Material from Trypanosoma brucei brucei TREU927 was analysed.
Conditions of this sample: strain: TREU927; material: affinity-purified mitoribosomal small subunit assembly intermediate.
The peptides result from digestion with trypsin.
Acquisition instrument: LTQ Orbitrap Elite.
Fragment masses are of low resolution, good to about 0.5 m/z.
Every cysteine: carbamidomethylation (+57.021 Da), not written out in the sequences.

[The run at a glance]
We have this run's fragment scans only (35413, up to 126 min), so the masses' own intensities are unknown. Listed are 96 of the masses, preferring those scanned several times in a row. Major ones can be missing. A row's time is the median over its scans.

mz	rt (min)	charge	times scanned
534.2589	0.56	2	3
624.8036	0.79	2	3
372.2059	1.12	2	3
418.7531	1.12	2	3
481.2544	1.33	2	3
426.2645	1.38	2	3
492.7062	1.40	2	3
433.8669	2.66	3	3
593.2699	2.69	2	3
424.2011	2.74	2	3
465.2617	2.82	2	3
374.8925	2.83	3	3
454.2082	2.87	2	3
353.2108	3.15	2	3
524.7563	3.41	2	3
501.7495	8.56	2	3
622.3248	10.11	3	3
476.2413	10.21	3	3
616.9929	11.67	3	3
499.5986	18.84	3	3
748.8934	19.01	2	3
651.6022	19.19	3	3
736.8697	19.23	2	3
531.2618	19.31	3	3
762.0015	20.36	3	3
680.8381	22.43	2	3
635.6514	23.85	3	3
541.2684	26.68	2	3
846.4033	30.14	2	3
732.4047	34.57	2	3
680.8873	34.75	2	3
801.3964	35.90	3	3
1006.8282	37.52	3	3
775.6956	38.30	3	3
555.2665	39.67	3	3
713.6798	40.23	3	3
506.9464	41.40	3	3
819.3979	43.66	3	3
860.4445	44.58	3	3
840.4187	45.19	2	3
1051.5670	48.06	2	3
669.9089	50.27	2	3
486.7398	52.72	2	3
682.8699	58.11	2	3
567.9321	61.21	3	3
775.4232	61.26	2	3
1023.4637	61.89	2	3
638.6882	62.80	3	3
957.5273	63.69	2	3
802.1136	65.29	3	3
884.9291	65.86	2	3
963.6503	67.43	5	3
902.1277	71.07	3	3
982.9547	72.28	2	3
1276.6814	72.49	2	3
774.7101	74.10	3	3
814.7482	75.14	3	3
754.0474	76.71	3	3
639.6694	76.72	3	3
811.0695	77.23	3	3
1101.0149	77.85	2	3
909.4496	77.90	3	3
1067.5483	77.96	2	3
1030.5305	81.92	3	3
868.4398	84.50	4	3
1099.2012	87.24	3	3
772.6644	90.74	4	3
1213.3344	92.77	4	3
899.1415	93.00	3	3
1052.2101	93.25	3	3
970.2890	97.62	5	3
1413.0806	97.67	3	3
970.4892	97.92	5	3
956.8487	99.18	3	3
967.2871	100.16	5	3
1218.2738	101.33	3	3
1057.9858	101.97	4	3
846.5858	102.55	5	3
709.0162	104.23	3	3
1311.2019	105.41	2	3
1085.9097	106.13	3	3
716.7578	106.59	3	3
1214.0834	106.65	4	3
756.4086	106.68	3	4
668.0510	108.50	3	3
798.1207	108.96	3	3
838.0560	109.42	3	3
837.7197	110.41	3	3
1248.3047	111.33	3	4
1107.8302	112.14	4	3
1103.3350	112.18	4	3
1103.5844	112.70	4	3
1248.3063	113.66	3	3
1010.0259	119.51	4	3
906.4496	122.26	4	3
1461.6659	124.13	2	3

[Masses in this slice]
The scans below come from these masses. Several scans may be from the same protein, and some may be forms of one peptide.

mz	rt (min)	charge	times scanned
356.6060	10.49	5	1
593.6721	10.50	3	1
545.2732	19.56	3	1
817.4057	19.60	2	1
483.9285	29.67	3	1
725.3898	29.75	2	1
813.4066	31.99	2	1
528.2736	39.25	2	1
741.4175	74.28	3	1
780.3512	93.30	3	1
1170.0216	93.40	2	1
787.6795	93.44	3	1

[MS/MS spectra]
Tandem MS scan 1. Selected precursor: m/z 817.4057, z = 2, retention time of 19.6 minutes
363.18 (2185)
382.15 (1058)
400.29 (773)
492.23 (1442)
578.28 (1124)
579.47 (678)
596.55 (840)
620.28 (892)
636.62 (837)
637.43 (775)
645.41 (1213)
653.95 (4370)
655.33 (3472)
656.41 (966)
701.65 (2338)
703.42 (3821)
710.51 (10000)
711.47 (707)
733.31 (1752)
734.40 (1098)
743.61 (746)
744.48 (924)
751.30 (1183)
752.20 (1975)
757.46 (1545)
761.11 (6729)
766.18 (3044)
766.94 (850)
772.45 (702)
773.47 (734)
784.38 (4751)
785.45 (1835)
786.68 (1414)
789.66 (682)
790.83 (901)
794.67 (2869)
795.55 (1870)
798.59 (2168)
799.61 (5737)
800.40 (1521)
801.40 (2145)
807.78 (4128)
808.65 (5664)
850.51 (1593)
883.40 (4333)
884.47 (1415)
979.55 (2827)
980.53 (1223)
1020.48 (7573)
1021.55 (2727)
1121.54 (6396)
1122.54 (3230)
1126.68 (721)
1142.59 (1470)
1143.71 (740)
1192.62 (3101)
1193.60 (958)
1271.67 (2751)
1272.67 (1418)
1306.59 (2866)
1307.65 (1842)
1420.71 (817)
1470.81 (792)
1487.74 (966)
Identified fragments: y3 363.18, y4 492.23, y5 655.33, y6 784.38, y7 883.40, y8 1020.48, y9 1121.54, y10 1192.62, y11 1306.59, y11^2+ 653.95, y12^2+ 710.51, y13^2+ 761.11, b7 751.30, b8 850.51, b9 979.55, b10 1142.59, b11 1271.67, b13 1487.74, b13^2+ 744.48, b13-17 1470.81, parent-18^2+ 808.65, y5 isotope 656.41, y6 isotope 785.45, y7 isotope 884.47, b9 isotope 980.53, y8 isotope 1021.55, y9 isotope 1122.54, b10 isotope 1143.71, y10 isotope 1193.60, b11 isotope 1272.67, y11 isotope 1307.65
Candidate: ITINATHVEYESEK
Assignment confidence: 99%
Protein: Elongation factor TU, putative (Tb10.389.0070, Q388R1)

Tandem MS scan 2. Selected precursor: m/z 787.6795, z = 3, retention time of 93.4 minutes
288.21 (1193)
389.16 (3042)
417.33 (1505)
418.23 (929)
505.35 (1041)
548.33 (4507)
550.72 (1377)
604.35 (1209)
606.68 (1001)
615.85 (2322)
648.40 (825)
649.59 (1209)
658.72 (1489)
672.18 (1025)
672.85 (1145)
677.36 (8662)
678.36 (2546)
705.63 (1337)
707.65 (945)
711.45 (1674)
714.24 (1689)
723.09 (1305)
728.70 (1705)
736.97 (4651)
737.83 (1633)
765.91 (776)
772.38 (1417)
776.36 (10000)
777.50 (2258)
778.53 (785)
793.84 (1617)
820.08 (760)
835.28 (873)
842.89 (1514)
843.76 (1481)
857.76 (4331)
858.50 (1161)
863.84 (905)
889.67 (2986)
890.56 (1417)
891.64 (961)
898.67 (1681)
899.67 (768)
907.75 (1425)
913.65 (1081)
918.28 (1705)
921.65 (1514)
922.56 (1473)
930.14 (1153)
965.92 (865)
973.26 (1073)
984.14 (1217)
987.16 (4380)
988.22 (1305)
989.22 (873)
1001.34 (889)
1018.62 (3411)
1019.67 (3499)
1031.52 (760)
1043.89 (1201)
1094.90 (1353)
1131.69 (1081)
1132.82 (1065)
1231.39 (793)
Identified fragments: y2 288.21, y3 417.33, y4 548.33, y5 677.36, y6 776.36, y8 1018.62, y9 1131.69, y14^2+ 857.76, y15^2+ 921.65, y16^2+ 987.16, b3 389.16, b5 648.40, b10^2+ 615.85, b12^2+ 736.97, b14^2+ 842.89, b15^2+ 907.75, b16^2+ 973.26, y13-18^2+ 820.08, y5 isotope 678.36, y6 isotope 777.50
Candidate: CDLMQGQEDMIELVEMELR, carrying a sodium ion in place of a proton (+21.982 Da) at an undetermined site
Assignment confidence: 90%
Protein: Elongation factor TU, putative (Tb10.389.0070, Q388R1)

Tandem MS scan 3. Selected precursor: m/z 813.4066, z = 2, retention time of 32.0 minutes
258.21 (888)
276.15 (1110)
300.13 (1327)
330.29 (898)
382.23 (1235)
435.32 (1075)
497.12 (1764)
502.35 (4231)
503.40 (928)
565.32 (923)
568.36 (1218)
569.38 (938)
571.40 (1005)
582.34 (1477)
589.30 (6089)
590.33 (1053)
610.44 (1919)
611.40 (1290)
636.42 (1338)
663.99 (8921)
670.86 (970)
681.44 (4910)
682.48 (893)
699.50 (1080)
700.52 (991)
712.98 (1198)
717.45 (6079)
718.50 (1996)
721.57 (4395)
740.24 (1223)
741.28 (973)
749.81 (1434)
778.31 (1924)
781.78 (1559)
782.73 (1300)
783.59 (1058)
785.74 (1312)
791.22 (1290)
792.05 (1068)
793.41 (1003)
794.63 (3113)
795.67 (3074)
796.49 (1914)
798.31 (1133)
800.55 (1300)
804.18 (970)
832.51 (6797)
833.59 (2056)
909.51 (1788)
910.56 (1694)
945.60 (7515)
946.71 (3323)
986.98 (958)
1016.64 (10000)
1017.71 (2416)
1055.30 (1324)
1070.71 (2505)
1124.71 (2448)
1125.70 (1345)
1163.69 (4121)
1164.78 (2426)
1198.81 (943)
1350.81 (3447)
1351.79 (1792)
Identified fragments: y2 276.15, y4 502.35, y5 589.30, y6 717.45, y7 832.51, y8 945.60, y9 1016.64, y10 1163.69, y11^2+ 663.99, y12^2+ 721.57, b3 300.13, b5 610.44, b6 681.44, b7 794.63, b8 909.51, b10 1124.71, b12 1350.81, y2-18 258.21, y5-18 571.40, y6-18 699.50, a4 435.32, a5 or y10^2+ 582.34, y4 isotope 503.40, y5 isotope 590.33, b6 isotope 682.48, y6 isotope 718.50, y7 isotope 833.59, y8 isotope 946.71, y9 isotope 1017.71, b10 isotope 1125.70, y10 isotope 1164.78, b12 isotope 1351.79
Candidate: ALDYFAIDKSPEEK
Assignment confidence: 99%
Protein: Elongation factor TU, putative (Tb10.389.0070, Q388R1)

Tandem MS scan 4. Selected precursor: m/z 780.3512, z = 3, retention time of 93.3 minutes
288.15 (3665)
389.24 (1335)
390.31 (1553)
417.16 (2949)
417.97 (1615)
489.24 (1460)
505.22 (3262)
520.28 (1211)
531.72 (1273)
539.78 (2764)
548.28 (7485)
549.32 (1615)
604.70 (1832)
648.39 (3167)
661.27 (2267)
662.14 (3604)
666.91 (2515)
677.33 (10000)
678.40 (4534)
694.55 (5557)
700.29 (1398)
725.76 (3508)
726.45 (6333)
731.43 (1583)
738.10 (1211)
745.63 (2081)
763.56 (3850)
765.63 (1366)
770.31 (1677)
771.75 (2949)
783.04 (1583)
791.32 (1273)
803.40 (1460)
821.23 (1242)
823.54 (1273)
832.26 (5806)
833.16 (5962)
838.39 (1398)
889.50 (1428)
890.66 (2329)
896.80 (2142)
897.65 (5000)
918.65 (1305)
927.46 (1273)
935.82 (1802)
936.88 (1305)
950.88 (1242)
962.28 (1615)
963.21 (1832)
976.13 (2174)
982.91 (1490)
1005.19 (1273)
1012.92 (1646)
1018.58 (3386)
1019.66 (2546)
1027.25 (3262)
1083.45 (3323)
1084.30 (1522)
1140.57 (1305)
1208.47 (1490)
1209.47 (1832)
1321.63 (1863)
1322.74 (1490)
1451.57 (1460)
Relative to scan 2, the neutral mass is about 21.98 Da lighter. The peaks in common include scan 2's b3, b5, y2, y3, y4, y5 and y8. Shifted by that mass, divided by the ion's charge: scan 2's b10^2+ to 604.70, b12^2+ to 725.76, b14^2+ to 832.26, b15^2+ to 896.80, y16^2+ to 976.13.
Identified fragments: y2 288.15, y3 417.16, y4 548.28, y5 677.33, y7 889.50, y8 1018.58, y16^2+ 976.13, b3 389.24, b4 520.28, b5 648.39, b7 833.16, b8 962.28, b10 1208.47, b10^2+ 604.70, b11 1321.63, b11^2+ 661.27, b12^2+ 725.76, b14^2+ 832.26, b15^2+ 896.80, b18^2+ 1083.45, y4 isotope 549.32, y5 isotope 678.40, y8 isotope 1019.66, b11 isotope 1322.74
Candidate: CDLMQGQEDMIELVEMELR
Assignment confidence: 99%
Protein: Elongation factor TU, putative (Tb10.389.0070, Q388R1)

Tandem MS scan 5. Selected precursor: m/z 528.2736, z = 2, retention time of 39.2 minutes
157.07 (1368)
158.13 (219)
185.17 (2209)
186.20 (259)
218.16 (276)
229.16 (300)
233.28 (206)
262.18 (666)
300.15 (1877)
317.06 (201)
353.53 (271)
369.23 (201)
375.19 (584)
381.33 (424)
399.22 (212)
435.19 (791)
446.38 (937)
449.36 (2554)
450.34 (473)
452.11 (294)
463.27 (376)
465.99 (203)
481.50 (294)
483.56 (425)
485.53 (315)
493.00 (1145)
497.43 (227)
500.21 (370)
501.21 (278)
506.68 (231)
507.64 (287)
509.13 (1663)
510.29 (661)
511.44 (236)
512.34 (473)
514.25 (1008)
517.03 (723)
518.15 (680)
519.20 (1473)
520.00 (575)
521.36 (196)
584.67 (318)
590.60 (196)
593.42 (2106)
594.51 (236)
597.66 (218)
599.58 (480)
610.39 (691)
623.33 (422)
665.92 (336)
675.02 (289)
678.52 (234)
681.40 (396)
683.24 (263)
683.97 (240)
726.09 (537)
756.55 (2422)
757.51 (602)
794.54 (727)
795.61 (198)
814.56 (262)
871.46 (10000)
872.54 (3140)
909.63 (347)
Against scan 3, the neutral mass is about 570.27 Da lighter. Recurring here: scan 3's b3, b5, b6, b7 and b8. Shifted by that mass: that scan's y7 to 262.18 (y2 here), y8 to 375.19 (y3 here), y9 to 446.38 (y4 here), y10 to 593.42 (y5 here).
Identified fragments: y2 262.18, y3 375.19, y4 446.38, y5 593.42, y6 756.55, y7 871.46, y8^2+ 493.00, b2 185.17, b3 300.15, b4 463.27, b5 610.39, b6 681.40, b7 794.54, b8 909.63, a2 157.07, parent-18^2+ 519.20, y5 isotope 594.51, y6 isotope 757.51, b7 isotope 795.61, y7 isotope 872.54
Candidate: ALDYFAIDK
Assignment confidence: 99%
Protein: Elongation factor TU, putative (Tb10.389.0070, Q388R1)

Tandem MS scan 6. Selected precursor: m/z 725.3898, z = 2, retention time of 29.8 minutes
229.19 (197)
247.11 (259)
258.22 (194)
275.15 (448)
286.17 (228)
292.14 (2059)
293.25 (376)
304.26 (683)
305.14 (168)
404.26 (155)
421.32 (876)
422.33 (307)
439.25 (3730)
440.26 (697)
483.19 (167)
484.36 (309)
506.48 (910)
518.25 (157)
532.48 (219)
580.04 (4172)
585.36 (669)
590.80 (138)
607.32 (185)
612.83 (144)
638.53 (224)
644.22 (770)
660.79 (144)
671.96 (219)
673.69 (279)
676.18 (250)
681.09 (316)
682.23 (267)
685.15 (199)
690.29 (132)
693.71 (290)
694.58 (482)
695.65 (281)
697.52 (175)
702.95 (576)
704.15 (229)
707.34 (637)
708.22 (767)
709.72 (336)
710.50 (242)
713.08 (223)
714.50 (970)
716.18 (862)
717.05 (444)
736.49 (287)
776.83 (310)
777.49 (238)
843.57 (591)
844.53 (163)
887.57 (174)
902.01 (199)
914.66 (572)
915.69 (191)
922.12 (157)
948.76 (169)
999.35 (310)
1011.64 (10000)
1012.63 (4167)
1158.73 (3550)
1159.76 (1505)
Identified fragments: y4 484.36, y5 585.36, y6 714.50, y7 843.57, y8 914.66, y9 1011.64, y9^2+ 506.48, y10 1158.73, y10^2+ 580.04, b2 292.14, b3 439.25, b6 736.49, b2-17 275.15, b3-18 421.32, parent-18^2+ 716.18, b3 isotope 440.26, y7 isotope 844.53, y8 isotope 915.69, y9 isotope 1012.63, y10 isotope 1159.76
Candidate: YKFPAEETPLVR
Assignment confidence: 99%
Protein: Elongation factor TU, putative (Tb10.389.0070, Q388R1)

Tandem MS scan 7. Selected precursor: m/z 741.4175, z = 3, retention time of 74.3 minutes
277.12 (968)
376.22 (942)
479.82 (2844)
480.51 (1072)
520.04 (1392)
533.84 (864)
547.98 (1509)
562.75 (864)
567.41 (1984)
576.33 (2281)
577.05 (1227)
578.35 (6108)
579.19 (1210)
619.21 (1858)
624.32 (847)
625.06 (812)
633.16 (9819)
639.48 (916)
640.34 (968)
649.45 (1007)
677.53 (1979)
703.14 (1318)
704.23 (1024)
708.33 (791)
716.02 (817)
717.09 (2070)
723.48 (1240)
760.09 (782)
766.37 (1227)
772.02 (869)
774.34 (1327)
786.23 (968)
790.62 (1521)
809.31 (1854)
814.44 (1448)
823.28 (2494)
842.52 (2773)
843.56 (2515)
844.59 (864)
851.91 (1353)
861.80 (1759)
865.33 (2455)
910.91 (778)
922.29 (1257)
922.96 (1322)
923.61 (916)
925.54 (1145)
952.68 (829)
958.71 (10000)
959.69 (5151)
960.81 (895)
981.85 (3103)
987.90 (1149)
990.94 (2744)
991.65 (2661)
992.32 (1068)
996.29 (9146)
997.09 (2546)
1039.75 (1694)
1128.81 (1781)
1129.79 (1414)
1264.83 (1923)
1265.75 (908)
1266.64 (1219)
Identified fragments: y5 578.35, y6 677.53, y7 790.62, y9 958.71, y11 1128.81, y15^2+ 809.31, y17^2+ 922.29, b9^2+ 547.98, b10^2+ 576.33, b11 1264.83, b11^2+ 633.16, b13^2+ 717.09, b15^2+ 823.28, b16^2+ 851.91, b18^2+ 981.85, b10-18^2+ 567.41, y5 isotope 579.19, y9 isotope 959.69, y11 isotope 1129.79, b11 isotope 1265.75
Candidate: EHLLICSQIGLPALVGFINK
Assignment confidence: 99%
Protein: Elongation factor TU, putative (Tb10.389.0070, Q388R1)

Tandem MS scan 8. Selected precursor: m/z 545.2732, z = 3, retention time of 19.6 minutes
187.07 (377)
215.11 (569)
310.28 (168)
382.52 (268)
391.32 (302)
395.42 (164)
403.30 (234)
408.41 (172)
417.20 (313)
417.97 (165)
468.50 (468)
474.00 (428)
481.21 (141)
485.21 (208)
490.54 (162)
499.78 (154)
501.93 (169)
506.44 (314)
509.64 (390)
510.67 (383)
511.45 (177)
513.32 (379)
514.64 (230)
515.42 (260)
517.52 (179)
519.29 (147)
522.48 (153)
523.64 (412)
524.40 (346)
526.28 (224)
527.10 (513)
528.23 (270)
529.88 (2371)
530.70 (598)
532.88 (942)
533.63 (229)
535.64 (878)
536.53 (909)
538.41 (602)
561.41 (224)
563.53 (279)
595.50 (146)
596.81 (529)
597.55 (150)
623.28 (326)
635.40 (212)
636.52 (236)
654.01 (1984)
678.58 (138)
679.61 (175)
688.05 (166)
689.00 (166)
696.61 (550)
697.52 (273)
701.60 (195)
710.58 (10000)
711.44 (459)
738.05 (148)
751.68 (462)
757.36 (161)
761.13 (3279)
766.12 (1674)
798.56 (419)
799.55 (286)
The same neutral mass as scan 1, at another charge and at about the same time. The peaks in common include that scan's y11^2+, y12^2+ and y13^2+.
Identified fragments: y9^2+ 561.41, y10^2+ 596.81, y11^2+ 654.01, y12^2+ 710.58, y13^2+ 761.13, b2 215.11, b5 513.32, b11^2+ 636.52, a2 187.07
Candidate: ITINATHVEYESEK
Assignment confidence: 99%
Protein: Elongation factor TU, putative (Tb10.389.0070, Q388R1)

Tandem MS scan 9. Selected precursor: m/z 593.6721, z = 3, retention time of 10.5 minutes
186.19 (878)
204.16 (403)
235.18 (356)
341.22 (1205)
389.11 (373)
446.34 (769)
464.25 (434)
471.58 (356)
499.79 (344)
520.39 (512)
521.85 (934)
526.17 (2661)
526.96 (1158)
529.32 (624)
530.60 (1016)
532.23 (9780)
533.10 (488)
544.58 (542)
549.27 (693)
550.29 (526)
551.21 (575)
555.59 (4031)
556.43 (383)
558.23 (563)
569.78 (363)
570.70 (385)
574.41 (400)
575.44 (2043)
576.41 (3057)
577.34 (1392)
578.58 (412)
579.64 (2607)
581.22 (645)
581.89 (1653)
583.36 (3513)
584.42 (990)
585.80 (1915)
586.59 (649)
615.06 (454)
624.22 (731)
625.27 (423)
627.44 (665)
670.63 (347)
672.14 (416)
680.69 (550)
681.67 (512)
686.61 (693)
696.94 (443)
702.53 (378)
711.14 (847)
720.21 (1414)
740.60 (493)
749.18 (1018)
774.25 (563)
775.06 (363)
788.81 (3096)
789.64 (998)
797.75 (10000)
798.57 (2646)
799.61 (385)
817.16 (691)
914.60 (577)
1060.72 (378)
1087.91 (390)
Identified fragments: y2 204.16, y3 341.22, y5 555.59, y13^2+ 680.69, y15^2+ 797.75, y15^3+ 532.23, b2 186.19, b11^2+ 544.58, b14^2+ 720.21, b15^2+ 788.81, b16^2+ 817.16, b14-18^2+ 711.14, b15^3+ or y15-18^3+ 526.17, y14^2+ or y7 749.18, y5 isotope 556.43
Candidate: GKPHLIIGTIGHVDHGK
Assignment confidence: 99%
Protein: Elongation factor TU, putative (Tb10.389.0070, Q388R1)

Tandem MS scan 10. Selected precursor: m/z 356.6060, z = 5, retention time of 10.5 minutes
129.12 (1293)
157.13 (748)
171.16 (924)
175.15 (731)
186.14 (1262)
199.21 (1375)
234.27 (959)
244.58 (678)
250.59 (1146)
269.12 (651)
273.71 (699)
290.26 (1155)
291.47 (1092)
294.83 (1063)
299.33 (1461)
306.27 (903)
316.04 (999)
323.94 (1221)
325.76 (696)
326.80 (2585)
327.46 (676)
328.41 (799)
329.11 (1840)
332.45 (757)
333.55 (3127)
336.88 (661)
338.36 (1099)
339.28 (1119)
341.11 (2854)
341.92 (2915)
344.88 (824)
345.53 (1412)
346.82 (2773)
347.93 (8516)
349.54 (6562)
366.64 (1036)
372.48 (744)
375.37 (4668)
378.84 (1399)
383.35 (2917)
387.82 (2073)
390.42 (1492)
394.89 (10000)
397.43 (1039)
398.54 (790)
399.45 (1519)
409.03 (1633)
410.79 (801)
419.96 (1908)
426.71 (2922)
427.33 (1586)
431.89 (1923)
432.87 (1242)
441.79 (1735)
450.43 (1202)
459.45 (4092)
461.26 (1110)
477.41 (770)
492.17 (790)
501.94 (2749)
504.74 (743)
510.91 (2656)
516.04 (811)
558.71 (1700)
Identified fragments: y3 341.11, y7^2+ 375.37, y8^2+ 431.89, y10^2+ 510.91, b9^2+ 459.45, b10^2+ 516.04, b2 or y2-18 186.14, b8^2+ or b12^3+ 409.03
Candidate: GKPHLIIGTIGHVDHGK
Assignment confidence: 99%
Protein: Elongation factor TU, putative (Tb10.389.0070, Q388R1)

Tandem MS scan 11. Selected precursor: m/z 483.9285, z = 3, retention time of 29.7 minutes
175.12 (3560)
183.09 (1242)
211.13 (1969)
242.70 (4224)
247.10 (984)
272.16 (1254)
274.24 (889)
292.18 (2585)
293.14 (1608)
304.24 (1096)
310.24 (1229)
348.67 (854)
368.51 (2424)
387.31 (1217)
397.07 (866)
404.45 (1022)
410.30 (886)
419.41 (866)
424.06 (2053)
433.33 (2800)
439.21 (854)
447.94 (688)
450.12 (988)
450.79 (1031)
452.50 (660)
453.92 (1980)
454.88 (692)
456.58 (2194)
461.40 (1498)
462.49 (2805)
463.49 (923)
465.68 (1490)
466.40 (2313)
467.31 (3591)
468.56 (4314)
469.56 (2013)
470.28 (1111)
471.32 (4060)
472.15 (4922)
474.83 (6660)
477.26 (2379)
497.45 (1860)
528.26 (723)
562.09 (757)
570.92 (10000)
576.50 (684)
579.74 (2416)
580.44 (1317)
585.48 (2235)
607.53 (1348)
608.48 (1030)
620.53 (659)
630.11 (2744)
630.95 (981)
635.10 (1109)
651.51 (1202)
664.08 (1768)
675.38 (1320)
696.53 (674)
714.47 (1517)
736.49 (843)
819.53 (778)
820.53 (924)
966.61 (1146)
Same neutral mass as scan 6, in a different charge state and at about the same time. Shared peaks include that scan's b2, b3, b6, y5 and y6.
Identified fragments: y1 175.12, y2 274.24, y3 387.31, y4^2+ 242.70, y5 585.48, y6 714.47, b2 292.18, b3 439.21, b5 607.53, b5^2+ 304.24, b6 736.49, b7^2+ 433.33, b8 966.61, y4-18 466.40, y4-17 467.31, y6-18 696.53, y10-18^2+ 570.92, b8-18^2+ 474.83, y10^2+ or b10-18^2+ 579.74
Candidate: YKFPAEETPLVR
Assignment confidence: 99%
Protein: Elongation factor TU, putative (Tb10.389.0070, Q388R1)

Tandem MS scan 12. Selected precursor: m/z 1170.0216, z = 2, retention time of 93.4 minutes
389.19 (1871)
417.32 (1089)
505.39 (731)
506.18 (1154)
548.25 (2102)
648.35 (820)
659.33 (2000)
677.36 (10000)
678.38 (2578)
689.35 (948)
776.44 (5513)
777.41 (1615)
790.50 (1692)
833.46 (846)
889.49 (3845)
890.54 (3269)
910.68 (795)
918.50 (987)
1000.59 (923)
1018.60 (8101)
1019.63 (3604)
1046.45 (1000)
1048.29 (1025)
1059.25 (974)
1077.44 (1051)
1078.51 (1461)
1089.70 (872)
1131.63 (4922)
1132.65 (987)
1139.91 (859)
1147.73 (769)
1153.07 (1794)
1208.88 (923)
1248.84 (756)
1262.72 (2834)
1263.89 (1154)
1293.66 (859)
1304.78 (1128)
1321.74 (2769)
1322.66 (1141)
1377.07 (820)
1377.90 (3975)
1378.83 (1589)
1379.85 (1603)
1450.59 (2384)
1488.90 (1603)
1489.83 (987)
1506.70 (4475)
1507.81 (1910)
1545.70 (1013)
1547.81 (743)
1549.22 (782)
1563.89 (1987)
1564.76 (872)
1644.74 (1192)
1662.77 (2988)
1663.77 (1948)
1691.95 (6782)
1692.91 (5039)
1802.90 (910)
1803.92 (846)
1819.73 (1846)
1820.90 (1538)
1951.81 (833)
The same neutral mass as scan 4, at another charge and at about the same time. Recurring here: that scan's b3, b5, b7, y3, y4, y5, y7 and y8.
Identified fragments: y3 417.32, y4 548.25, y5 677.36, y6 776.44, y7 889.49, y8 1018.60, y9 1131.63, y10 1262.72, y11 1377.90, y11^2+ 689.35, y12 1506.70, y14 1691.95, y15^2+ 910.68, b3 389.19, b5 648.35, b7 833.46, b9 1077.44, b12 1450.59, b14 1662.77, y5-18 659.33, y8-18 1000.59, y15-17 1802.90, b13-18 1545.70, b14-18 1644.74, y5 isotope 678.38, y6 isotope 777.41, y8 isotope 1019.63, y9 isotope 1132.65, y10 isotope 1263.89, y11 isotope 1378.83, y12 isotope 1507.81, b14 isotope 1663.77, y14 isotope 1692.91, y15-17 isotope 1803.92
Candidate: CDLMQGQEDMIELVEMELR
Assignment confidence: 99%
Protein: Elongation factor TU, putative (Tb10.389.0070, Q388R1)

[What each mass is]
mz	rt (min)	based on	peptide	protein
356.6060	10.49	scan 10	GKPHLIIGTIGHVDHGK	Elongation factor TU, putative (Q388R1)
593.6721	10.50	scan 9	GKPHLIIGTIGHVDHGK	Elongation factor TU, putative (Q388R1)
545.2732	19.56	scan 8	ITINATHVEYESEK	Elongation factor TU, putative (Q388R1)
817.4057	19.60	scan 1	ITINATHVEYESEK	Elongation factor TU, putative (Q388R1)
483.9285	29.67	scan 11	YKFPAEETPLVR	Elongation factor TU, putative (Q388R1)
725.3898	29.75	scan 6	YKFPAEETPLVR	Elongation factor TU, putative (Q388R1)
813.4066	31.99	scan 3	ALDYFAIDKSPEEK	Elongation factor TU, putative (Q388R1)
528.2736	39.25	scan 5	ALDYFAIDK	Elongation factor TU, putative (Q388R1)
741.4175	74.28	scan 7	EHLLICSQIGLPALVGFINK	Elongation factor TU, putative (Q388R1)
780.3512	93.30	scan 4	CDLMQGQEDMIELVEMELR	Elongation factor TU, putative (Q388R1)
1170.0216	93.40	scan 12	CDLMQGQEDMIELVEMELR	Elongation factor TU, putative (Q388R1)
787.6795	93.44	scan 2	CDLMQGQEDMIELVEMELR and a sodium ion in place of a proton (+21.982 Da), position not fixed by the fragments	Elongation factor TU, putative (Q388R1)

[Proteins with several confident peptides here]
- Scans 1, 2, 3, 4, 5, 6, 7, 8, 9, 10, 11 and 12: 7 peptides of Elongation factor TU, putative (Tb10.389.0070, Q388R1). These scans cover residues 21-37, 56-69, 73-86, 130-168 and 174-185 of its 470 residues.